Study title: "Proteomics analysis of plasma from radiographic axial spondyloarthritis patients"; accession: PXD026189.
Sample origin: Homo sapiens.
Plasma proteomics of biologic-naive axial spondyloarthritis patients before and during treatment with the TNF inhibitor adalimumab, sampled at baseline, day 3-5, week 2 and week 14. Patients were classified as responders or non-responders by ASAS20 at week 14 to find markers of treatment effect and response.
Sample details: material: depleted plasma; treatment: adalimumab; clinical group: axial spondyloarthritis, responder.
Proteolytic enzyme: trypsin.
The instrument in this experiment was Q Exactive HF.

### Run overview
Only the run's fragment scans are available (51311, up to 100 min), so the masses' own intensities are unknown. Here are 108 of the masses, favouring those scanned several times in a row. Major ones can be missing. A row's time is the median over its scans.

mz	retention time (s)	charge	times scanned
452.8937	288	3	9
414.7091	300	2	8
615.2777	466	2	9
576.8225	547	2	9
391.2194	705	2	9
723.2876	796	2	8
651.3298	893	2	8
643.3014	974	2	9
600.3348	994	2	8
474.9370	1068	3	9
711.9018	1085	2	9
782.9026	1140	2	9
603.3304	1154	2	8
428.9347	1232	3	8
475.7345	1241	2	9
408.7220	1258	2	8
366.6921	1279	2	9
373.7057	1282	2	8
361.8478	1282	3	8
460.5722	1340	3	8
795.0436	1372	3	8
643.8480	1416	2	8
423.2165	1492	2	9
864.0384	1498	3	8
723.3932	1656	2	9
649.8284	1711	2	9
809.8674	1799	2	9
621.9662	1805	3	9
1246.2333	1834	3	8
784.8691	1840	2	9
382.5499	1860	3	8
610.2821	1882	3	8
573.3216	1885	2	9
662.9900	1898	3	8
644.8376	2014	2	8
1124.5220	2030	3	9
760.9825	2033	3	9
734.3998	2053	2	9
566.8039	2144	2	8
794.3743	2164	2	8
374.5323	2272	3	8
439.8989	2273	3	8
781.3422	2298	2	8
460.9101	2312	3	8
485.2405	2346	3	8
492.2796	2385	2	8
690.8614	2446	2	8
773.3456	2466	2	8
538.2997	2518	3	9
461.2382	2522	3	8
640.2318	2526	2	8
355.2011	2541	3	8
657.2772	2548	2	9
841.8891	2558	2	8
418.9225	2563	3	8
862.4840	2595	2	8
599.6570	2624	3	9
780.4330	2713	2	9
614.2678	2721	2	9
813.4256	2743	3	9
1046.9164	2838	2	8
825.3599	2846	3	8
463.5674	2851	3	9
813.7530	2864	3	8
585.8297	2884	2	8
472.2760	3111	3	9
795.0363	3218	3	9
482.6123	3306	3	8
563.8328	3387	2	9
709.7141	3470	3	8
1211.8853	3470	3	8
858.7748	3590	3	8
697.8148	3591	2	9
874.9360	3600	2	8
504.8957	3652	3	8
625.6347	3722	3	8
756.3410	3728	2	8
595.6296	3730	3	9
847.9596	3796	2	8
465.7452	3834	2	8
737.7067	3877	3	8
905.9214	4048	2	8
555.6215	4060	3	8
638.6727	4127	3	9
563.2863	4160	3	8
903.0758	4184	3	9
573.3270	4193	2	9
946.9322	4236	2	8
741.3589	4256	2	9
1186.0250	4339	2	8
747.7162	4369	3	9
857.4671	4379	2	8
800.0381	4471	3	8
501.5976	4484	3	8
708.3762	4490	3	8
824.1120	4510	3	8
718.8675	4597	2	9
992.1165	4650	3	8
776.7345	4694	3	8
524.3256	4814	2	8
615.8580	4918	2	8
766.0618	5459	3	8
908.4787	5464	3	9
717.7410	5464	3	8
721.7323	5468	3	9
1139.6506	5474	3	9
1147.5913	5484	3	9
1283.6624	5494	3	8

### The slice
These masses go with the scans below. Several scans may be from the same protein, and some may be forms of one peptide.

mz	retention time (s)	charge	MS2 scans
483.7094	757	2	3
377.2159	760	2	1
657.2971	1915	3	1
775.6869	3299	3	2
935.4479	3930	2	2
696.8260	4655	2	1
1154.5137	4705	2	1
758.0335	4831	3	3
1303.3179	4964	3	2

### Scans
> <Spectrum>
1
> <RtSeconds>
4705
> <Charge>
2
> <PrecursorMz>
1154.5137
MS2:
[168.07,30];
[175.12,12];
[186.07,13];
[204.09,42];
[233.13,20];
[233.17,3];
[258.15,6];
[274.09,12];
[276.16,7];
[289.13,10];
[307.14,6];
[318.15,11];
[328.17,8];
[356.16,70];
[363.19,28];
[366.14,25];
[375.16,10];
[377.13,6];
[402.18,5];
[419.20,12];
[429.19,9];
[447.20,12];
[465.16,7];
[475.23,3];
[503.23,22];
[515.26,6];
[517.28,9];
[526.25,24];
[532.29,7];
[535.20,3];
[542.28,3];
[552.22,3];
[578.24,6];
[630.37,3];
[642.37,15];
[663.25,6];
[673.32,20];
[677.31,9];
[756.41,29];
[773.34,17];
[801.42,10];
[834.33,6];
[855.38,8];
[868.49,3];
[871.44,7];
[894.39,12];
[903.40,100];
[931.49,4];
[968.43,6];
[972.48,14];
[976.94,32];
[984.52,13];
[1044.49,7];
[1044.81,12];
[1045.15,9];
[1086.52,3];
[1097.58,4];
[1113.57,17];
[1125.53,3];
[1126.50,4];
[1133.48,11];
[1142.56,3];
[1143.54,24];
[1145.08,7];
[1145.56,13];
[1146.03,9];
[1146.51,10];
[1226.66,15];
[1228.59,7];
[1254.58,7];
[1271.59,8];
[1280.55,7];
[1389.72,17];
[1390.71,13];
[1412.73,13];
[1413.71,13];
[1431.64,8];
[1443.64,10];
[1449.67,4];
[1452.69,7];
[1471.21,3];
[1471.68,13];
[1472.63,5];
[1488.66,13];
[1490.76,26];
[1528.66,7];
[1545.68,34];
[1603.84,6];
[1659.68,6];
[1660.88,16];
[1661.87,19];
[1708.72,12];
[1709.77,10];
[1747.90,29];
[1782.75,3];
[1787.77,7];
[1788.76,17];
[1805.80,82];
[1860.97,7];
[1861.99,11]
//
Candidates:
1. C[Pyro-carbamidomethyl]VLFPYGGC[Carbamidomethyl]QGNGNKFYSEK (confidence 70%)
Source protein: Protein AMBP (AMBP, P02760), if the peptide is right
Fragment matches: {"y2": 276.16, "y3": 363.19, "y4": 526.25, "y5": 673.32, "y6": 801.42, "y8": 972.48, "y9": 1086.52, "y10": 1143.54, "y11": 1271.59, "y12": 1431.64, "y13": 1488.66, "y14": 1545.68, "y14(2+)": 773.34, "y15": 1708.72, "y16": 1805.80, "y16(2+)": 903.40, "y17(2+)": 976.94, "b3": 356.16, "b4": 503.23, "b16": 1782.75, "y2-H2O": 258.15, "y10-H2O": 1125.53, "y11-NH3": 1254.58, "y14-NH3": 1528.66, "y16-H2O": 1787.77, "y16-NH3": 1788.76, "y16-H2O(2+)": 894.39, "y17-NH3(2+)": 968.43, "a3": 328.17, "a4": 475.23, "int PYG": 318.15, "int PYGG": 375.16, "int PYGGC[Carbamidomethyl]": 535.20, "int PYGGC[Carbamidomethyl]Q": 663.25}

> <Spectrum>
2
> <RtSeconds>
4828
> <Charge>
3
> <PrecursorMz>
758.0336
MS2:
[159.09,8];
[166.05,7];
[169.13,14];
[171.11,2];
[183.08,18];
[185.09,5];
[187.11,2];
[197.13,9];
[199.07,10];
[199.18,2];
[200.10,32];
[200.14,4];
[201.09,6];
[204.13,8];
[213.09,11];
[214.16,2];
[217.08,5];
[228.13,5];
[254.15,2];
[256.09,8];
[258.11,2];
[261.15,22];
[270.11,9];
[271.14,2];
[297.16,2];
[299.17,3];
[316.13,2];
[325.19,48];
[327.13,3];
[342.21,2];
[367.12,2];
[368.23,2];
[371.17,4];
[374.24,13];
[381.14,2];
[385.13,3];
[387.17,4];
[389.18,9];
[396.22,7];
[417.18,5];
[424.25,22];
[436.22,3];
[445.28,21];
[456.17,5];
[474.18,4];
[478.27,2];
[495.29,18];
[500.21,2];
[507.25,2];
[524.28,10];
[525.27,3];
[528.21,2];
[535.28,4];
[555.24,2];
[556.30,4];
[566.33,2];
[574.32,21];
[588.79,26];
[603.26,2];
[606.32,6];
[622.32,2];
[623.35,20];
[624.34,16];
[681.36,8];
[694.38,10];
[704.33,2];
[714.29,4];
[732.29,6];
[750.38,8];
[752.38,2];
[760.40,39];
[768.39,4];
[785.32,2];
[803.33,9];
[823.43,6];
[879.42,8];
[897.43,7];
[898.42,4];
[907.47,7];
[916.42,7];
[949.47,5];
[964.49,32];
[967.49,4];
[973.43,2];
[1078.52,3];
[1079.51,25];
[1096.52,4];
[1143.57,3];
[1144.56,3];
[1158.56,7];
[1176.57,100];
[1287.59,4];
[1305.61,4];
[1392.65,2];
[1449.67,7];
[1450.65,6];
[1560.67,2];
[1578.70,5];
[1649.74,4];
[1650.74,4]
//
Candidates:
1. AQPVQVAEGSEPDGFWEALGGK (confidence 99%)
Source protein: Gelsolin (GSN, P06396)
Fragment matches: {"y2": 204.13, "y3": 261.15, "y4": 374.24, "y5": 445.28, "y6": 574.32, "y7": 760.40, "y8": 907.47, "y9": 964.49, "y10": 1079.51, "y11": 1176.57, "y11(2+)": 588.79, "y12": 1305.61, "y13": 1392.65, "y14": 1449.67, "y15": 1578.70, "y16": 1649.74, "b2": 200.10, "b3": 297.16, "b5": 524.28, "b6": 623.35, "b7": 694.38, "b8": 823.43, "b10": 967.49, "b11": 1096.52, "y2-NH3": 187.11, "y6-H2O": 556.30, "y11-H2O": 1158.56, "y12-H2O": 1287.59, "b2-NH3": 183.08, "b5-NH3": 507.25, "b6-NH3": 606.32, "b10-H2O": 949.47, "b11-H2O": 1078.52, "int PV-CO": 169.13, "int VA": 171.11, "int PD-CO": 185.09, "int PV": 197.13, "int SE-H2O": 199.07, "int VQ-CO": 200.14, "int AE": 201.09, "int PD": 213.09, "int SE": 217.08, "int VQ": 228.13, "int AEG": 258.11, "int PDG": 270.11, "int QVA": 299.17, "int WE": 316.13, "int QPV": 325.19, "int WEA": 387.17, "int PDGF": 417.18, "int PVQV": 424.25, "int PVQVA": 495.29, "int PDGFW": 603.26, "int PVQVAE": 624.34, "int PDGFWE": 732.29, "Imm-W": 159.09, "y16+i": 1650.74}

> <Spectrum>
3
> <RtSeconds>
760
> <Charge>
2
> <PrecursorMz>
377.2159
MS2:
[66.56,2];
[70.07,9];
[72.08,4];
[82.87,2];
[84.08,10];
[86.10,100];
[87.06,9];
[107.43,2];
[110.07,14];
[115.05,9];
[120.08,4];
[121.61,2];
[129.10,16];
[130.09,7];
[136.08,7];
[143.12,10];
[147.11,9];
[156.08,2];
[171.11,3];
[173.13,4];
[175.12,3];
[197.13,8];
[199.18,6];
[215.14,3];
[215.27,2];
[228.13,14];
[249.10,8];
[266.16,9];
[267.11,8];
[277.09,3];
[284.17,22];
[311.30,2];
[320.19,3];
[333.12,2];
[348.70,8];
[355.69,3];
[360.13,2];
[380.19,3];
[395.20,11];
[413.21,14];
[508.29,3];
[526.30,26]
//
Candidates:
1. GGLLEHK (confidence 99%)
Source protein: Mannosyl-oligosaccharide 1,2-alpha-mannosidase IA (MAN1A1, P33908)
Fragment matches: {"y1": 147.11, "y2": 284.17, "y3": 413.21, "y4": 526.30, "y5(2+)": 320.19, "y6(2+)": 348.70, "b2": 115.05, "b3": 228.13, "y1-H2O": 129.10, "y1-NH3": 130.09, "y2-H2O": 266.16, "y3-H2O": 395.20, "y4-H2O": 508.29, "a2": 87.06, "int GL-CO": 143.12, "int GL": 171.11, "int EH-H2O": 249.10, "int EH": 267.11, "int LEH": 380.19, "Imm-K-NH3": 84.08, "Imm-L/I": 86.10, "Imm-H": 110.07}

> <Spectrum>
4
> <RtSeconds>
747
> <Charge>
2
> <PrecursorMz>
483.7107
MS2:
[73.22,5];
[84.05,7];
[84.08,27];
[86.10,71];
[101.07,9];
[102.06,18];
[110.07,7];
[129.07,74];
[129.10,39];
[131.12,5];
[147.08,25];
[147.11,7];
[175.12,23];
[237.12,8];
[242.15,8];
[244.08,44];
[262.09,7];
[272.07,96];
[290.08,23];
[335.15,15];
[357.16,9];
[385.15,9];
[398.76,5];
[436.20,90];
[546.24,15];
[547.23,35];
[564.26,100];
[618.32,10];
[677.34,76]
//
Candidates:
1. EC[Carbamidomethyl]LQTC[Carbamidomethyl]R (confidence 99%)
Source protein: Protein AMBP (AMBP, P02760)
Fragment matches: {"y1": 175.12, "y2": 335.15, "y3": 436.20, "y4": 564.26, "y5": 677.34, "b2": 290.08, "y4-H2O": 546.24, "y4-NH3": 547.23, "b2-H2O": 272.07, "b3-H2O": 385.15, "a1": 102.06, "a2": 262.09, "int LQ": 242.15, "Imm-E-H2O": 84.05, "Imm-L/I": 86.10, "Imm-Q": 101.07}

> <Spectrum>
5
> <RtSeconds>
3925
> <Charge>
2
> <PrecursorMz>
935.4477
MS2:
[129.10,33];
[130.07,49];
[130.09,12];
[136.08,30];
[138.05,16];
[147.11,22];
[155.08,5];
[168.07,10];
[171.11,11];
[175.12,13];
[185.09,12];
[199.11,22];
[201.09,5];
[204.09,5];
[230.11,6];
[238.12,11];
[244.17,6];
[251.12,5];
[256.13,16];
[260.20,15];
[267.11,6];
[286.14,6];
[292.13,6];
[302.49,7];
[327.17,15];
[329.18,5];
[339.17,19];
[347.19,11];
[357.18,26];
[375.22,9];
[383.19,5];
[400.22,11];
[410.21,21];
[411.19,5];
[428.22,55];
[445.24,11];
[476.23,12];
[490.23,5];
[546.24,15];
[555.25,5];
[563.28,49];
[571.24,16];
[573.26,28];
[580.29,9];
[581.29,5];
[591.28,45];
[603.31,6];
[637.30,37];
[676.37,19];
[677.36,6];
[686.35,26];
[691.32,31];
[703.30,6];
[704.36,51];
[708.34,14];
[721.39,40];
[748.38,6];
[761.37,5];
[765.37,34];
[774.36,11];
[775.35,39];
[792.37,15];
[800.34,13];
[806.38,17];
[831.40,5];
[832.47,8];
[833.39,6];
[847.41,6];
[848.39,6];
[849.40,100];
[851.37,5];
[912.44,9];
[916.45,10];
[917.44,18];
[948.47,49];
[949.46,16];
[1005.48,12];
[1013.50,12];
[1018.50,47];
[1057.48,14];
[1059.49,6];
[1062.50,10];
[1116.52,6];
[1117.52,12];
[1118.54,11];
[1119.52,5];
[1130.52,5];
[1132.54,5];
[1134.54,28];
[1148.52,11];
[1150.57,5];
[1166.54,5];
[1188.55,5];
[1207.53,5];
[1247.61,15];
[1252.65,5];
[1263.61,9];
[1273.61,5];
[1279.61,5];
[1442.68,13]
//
Candidates:
1. TPSAAYLW[Dioxidation]VGTGASEAEK (confidence 90%)
Source protein: Gelsolin (GSN, P06396)
Fragment matches: {"y1": 147.11, "y3": 347.19, "y4": 476.23, "y7": 691.32, "y8": 792.37, "y9": 849.40, "y10": 948.47, "y11": 1166.54, "y12": 1279.61, "y13": 1442.68, "b2": 199.11, "b3": 286.14, "b4": 357.18, "b5": 428.22, "b6": 591.28, "b7": 704.36, "y1-H2O": 129.10, "y1-NH3": 130.09, "y3-H2O": 329.18, "y5-NH3": 546.24, "y8-H2O": 774.36, "y8-NH3": 775.35, "y11-H2O": 1148.52, "b4-H2O": 339.17, "b5-H2O": 410.21, "b6-H2O": 573.26, "b7-H2O": 686.35, "a2": 171.11, "a5": 400.22, "a6": 563.28, "int PS": 185.09, "int EA": 201.09, "int SAA": 230.11, "int PSA-H2O": 238.12, "int PSA": 256.13, "int PSAA": 327.17, "int PSAAY": 490.23, "Imm-Y": 136.08}

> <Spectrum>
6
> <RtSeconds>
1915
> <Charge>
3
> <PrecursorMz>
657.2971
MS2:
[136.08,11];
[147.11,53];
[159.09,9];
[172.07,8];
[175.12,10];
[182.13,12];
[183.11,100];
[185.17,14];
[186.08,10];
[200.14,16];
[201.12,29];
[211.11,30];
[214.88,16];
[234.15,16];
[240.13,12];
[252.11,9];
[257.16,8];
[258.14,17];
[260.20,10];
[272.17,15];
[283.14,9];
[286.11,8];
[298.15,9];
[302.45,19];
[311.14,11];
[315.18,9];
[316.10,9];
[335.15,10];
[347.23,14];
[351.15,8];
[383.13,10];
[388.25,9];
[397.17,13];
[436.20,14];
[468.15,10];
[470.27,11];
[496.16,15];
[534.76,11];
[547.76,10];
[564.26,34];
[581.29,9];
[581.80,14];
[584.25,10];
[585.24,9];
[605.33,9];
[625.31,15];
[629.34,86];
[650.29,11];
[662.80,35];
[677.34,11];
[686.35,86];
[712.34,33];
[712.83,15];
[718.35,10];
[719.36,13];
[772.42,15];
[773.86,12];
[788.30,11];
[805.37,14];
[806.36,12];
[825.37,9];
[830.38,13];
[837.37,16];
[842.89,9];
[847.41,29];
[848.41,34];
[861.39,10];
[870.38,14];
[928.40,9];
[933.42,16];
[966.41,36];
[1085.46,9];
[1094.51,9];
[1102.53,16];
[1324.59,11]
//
Relative to scan 4, the neutral mass is about 1003.46 Da heavier. Shared peaks include that scan's y1, y2, y3, y4 and y5.
Candidates:
1. NGNNFVTEKEC[Carbamidomethyl]LQTC[Carbamidomethyl]R (confidence 99%)
Source protein: Protein AMBP (AMBP, P02760)
Fragment matches: {"y1": 175.12, "y2": 335.15, "y3": 436.20, "y4": 564.26, "y5": 677.34, "y6": 837.37, "y7": 966.41, "y8": 1094.51, "y8(2+)": 547.76, "y10": 1324.59, "y10(2+)": 662.80, "y11(2+)": 712.34, "y13(2+)": 842.89, "b2": 172.07, "b3": 286.11, "b4-NH3": 383.13}

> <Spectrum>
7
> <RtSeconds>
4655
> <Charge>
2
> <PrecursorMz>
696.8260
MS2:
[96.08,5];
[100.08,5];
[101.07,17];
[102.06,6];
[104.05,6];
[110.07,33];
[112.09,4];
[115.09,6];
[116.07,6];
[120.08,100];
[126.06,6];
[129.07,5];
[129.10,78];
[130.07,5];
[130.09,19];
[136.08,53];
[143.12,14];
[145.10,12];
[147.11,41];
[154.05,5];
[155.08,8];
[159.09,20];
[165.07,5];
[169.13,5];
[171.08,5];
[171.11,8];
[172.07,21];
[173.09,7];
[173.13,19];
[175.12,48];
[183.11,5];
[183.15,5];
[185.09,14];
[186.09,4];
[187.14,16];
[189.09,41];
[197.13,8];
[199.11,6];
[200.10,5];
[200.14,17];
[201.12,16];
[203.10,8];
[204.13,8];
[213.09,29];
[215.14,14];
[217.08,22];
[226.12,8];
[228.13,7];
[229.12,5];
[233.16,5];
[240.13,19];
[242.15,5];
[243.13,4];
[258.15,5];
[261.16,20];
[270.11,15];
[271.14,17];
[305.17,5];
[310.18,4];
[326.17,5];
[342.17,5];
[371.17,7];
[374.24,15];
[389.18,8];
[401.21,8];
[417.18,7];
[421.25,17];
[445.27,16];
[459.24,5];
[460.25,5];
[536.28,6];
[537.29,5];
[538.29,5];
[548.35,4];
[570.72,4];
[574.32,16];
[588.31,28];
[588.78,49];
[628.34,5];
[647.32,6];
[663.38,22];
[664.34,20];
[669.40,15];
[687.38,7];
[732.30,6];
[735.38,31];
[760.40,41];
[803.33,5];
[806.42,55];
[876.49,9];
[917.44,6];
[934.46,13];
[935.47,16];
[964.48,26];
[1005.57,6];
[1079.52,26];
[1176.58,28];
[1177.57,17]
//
Relative to scan 2, this peptide measures about 879.44 Da lighter. Shared peaks include scan 2's y4, y5, y6, y7, y9, y10, y11 and y11(2+). Moved by the same mass: that scan's b11 to 217.08 (b2 here).
Candidates:
1. SEPDGFWEALGGK (confidence 99%)
Source protein: Gelsolin (GSN, P06396)
Fragment matches: {"y1": 147.11, "y2": 204.13, "y3": 261.16, "y4": 374.24, "y5": 445.27, "y6": 574.32, "y7": 760.40, "y9": 964.48, "y10": 1079.52, "y11": 1176.58, "y11(2+)": 588.78, "b2": 217.08, "y1-H2O": 129.10, "y1-NH3": 130.09, "a2": 189.09, "int LGG": 228.13, "int ALG": 242.15, "int PDG": 270.11, "int PDGF": 417.18, "int PDGFWE": 732.30, "Imm-E": 102.06, "Imm-F": 120.08, "Imm-W": 159.09}

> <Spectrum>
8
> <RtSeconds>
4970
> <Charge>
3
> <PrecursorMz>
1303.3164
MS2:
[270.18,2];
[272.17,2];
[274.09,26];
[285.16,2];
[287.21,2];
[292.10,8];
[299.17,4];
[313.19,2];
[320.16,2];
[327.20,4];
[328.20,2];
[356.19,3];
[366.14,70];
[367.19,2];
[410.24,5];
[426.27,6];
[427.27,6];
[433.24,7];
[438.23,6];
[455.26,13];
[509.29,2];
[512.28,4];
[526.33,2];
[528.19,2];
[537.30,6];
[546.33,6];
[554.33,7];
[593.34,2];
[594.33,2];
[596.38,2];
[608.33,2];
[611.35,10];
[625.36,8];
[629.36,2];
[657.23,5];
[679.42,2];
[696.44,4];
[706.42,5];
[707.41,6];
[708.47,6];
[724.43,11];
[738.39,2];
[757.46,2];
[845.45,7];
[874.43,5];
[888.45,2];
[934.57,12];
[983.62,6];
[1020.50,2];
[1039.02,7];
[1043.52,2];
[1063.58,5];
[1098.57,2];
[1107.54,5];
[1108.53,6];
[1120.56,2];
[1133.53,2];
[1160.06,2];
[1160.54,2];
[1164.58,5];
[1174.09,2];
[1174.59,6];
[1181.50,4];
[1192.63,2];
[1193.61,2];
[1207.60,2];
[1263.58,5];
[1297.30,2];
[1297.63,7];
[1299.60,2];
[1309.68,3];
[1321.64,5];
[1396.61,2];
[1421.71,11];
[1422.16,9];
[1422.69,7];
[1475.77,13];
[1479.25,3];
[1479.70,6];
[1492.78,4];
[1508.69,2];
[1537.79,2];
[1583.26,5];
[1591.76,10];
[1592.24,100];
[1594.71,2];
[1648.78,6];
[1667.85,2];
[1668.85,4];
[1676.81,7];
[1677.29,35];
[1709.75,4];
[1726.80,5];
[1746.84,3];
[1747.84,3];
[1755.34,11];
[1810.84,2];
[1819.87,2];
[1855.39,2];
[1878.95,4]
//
Candidates:
1. VVAQGVGIPEDSIFTMADRGEC[Carbamidomethyl]VPGEQ[Deamidated]EPEPILIPR selected as M+1 (confidence 90%)
Source protein: Protein AMBP (AMBP, P02760)
Fragment matches: {"y2": 272.17, "y6": 708.47, "y8": 934.57, "y13": 1475.77, "y13(2+)": 738.39, "y18(2+)": 1039.02, "y23(2+)": 1321.64, "y25(2+)": 1421.71, "y28(2+)": 1592.24, "y30(2+)": 1677.29, "y32(2+)": 1755.34, "b3": 270.18, "b5": 455.26, "b6": 554.33, "b7": 611.35, "b8": 724.43, "b31(2+)": 1648.78, "y28-H2O(2+)": 1583.26, "y32-NH3(2+)": 1746.84, "y33-NH3(2+)": 1810.84, "b5-NH3": 438.23, "b6-NH3": 537.30, "b7-H2O": 593.34, "b7-NH3": 594.33, "b8-H2O": 706.42, "b8-NH3": 707.41, "a5": 427.27, "a8": 696.44, "parent-NH3(3+)": 1297.30, "int QGV": 285.16, "int VAQ": 299.17, "int GVGI": 327.20, "int VAQG": 356.19, "parent-NH3(3+)+i": 1297.63}

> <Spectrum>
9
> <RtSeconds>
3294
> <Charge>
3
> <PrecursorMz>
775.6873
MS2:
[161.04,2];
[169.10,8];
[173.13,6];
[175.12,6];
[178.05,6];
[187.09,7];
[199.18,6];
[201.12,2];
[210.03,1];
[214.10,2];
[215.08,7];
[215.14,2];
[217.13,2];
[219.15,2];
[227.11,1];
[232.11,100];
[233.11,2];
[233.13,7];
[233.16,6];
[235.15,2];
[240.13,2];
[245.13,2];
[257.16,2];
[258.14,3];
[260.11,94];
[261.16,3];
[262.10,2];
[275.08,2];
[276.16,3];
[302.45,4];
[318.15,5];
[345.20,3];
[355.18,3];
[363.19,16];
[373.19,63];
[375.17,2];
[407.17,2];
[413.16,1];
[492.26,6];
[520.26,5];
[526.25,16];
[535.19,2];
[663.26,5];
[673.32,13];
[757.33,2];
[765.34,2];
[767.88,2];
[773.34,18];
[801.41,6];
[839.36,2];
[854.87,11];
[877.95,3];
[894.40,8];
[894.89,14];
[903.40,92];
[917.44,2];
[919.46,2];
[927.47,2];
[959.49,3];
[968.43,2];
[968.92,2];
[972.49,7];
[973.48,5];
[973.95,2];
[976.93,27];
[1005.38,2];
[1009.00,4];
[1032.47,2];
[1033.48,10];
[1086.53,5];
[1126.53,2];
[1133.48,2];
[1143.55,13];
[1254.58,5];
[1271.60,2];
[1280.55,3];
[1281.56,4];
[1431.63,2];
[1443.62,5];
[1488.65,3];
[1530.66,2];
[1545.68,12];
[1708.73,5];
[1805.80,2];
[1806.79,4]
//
Candidates:
1. C[Carbamidomethyl]VLFPYGGC[Carbamidomethyl]QGNGNKFYSEK (confidence 99%)
Source protein: Protein AMBP (AMBP, P02760)
Fragment matches: {"y2": 276.16, "y3": 363.19, "y4": 526.25, "y5": 673.32, "y6": 801.41, "y8": 972.49, "y9": 1086.53, "y10": 1143.55, "y11": 1271.60, "y12": 1431.63, "y13": 1488.65, "y14": 1545.68, "y14(2+)": 773.34, "y15": 1708.73, "y15(2+)": 854.87, "y16": 1805.80, "y16(2+)": 903.40, "y17(2+)": 976.93, "y18(2+)": 1033.48, "b2": 260.11, "b3": 373.19, "b4": 520.26, "y2-H2O": 258.14, "y10-NH3": 1126.53, "y11-NH3": 1254.58, "y16-H2O(2+)": 894.40, "y16-NH3(2+)": 894.89, "y17-NH3(2+)": 968.43, "b3-H2O": 355.18, "a2": 232.11, "a3": 345.20, "a4": 492.26, "int FP-CO": 217.13, "int LF-CO": 233.16, "int FP": 245.13, "int LF": 261.16, "int GGC[Carbamidomethyl]": 275.08, "int PYG": 318.15, "int PYGG": 375.17, "int PYGGC[Carbamidomethyl]": 535.19, "int PYGGC[Carbamidomethyl]Q": 663.26, "y16+i": 1806.79}

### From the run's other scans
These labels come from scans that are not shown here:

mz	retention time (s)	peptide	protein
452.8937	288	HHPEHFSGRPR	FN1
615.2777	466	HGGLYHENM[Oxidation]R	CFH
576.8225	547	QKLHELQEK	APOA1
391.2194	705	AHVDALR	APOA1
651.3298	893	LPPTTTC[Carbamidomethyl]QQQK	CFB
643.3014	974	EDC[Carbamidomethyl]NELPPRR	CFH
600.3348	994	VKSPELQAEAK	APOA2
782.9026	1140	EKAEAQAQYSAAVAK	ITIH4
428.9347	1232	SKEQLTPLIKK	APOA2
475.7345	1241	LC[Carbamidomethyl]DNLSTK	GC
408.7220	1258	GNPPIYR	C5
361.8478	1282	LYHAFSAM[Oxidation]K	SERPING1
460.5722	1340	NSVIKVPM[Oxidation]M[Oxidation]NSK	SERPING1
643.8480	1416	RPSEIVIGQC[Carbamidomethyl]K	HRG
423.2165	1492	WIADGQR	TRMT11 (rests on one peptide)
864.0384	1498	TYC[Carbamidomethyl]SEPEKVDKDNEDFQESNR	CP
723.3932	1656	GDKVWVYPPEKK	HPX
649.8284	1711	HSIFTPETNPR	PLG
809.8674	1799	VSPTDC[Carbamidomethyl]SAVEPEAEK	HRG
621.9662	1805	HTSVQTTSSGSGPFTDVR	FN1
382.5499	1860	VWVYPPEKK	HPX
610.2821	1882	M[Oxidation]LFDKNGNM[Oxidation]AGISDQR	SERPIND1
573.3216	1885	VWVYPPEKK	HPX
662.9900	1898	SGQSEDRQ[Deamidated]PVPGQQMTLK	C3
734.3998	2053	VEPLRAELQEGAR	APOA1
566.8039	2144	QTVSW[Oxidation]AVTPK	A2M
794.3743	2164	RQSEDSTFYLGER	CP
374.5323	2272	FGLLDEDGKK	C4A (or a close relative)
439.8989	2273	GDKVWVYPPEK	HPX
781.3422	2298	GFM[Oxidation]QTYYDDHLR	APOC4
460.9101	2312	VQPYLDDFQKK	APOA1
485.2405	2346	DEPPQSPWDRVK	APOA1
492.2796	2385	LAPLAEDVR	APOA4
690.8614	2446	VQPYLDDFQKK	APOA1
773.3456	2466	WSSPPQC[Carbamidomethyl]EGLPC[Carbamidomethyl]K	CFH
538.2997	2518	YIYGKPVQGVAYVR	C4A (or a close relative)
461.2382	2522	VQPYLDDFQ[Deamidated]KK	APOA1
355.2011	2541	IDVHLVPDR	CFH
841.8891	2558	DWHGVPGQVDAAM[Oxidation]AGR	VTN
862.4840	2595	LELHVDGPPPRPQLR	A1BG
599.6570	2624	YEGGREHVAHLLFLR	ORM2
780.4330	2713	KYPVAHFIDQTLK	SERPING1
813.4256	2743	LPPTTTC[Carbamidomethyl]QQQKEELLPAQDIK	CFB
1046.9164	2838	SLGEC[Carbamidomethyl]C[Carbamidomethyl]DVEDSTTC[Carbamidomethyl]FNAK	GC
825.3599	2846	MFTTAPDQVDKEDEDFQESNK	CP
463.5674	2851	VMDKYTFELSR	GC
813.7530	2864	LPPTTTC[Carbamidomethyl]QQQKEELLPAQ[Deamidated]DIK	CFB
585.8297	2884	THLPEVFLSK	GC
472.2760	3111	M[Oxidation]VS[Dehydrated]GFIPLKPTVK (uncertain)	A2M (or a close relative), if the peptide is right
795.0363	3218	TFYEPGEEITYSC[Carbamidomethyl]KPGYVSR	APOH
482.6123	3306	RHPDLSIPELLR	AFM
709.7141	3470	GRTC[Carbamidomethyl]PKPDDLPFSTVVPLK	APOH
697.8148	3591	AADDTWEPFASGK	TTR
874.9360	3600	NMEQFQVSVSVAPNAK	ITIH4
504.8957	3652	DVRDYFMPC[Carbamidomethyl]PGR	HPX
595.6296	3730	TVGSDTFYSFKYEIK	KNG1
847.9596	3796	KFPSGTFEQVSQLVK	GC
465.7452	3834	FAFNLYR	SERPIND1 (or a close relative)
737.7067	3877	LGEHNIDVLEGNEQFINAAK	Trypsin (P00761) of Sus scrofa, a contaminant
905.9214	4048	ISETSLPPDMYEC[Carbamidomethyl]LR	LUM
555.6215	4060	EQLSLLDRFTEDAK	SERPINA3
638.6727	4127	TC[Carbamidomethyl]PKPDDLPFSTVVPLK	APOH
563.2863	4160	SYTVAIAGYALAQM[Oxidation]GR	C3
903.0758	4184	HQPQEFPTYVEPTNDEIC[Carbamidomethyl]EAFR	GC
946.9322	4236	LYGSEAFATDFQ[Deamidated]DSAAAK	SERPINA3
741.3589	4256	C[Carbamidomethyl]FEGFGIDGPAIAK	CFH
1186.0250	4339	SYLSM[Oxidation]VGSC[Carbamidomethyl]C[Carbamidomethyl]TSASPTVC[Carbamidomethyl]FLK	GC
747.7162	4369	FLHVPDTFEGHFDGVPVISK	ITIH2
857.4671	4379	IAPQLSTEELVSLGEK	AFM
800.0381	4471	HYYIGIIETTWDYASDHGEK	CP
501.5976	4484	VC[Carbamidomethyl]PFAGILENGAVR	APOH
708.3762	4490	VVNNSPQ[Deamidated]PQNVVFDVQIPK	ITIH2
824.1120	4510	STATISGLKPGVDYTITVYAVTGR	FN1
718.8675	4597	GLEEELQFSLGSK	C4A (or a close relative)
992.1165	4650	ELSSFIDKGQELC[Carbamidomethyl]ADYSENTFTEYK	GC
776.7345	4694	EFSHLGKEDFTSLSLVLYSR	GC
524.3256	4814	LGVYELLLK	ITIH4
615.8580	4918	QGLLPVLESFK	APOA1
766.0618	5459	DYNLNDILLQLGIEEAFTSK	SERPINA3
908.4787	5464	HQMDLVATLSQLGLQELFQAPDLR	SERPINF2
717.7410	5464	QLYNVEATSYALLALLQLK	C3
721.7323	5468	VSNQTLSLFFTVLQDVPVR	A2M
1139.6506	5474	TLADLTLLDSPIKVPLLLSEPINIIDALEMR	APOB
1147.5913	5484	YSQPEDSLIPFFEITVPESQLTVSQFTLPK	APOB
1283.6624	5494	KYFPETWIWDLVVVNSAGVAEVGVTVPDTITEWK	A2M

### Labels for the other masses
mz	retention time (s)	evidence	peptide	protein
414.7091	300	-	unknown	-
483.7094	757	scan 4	EC[Carbamidomethyl]LQTC[Carbamidomethyl]R	AMBP
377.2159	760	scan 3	GGLLEHK	MAN1A1
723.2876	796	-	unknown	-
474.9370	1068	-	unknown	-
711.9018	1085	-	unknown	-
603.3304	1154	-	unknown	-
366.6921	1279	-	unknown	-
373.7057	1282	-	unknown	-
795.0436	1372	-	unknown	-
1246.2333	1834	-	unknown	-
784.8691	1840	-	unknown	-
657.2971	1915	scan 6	NGNNFVTEKEC[Carbamidomethyl]LQTC[Carbamidomethyl]R	AMBP
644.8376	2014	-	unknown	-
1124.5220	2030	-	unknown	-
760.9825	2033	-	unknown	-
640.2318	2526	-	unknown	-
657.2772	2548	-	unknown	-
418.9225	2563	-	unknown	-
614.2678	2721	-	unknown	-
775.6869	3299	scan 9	C[Carbamidomethyl]VLFPYGGC[Carbamidomethyl]QGNGNKFYSEK	AMBP
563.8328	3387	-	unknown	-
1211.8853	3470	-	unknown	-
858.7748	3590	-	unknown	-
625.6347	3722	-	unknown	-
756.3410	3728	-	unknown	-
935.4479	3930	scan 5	TPSAAYLW[Dioxidation]VGTGASEAEK	GSN
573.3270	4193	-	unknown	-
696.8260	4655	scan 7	SEPDGFWEALGGK	GSN
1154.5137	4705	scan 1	C[Pyro-carbamidomethyl]VLFPYGGC[Carbamidomethyl]QGNGNKFYSEK (uncertain)	AMBP, if the peptide is right
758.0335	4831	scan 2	AQPVQVAEGSEPDGFWEALGGK	GSN
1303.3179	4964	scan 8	VVAQGVGIPEDSIFTMADRGEC[Carbamidomethyl]VPGEQ[Deamidated]EPEPILIPR selected as M+1	AMBP

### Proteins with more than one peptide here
- Scans 2, 5 and 7: 3 peptides of Gelsolin (GSN, P06396). These scans cover residues 598-615 and 627-648 of its 782 residues.
- Scans 4, 6, 8 and 9: 4 peptides of Protein AMBP (AMBP, P02760). These scans cover residues 167-202, 267-282 and 312-331 of its 352 residues. Scan 1 may belong here too.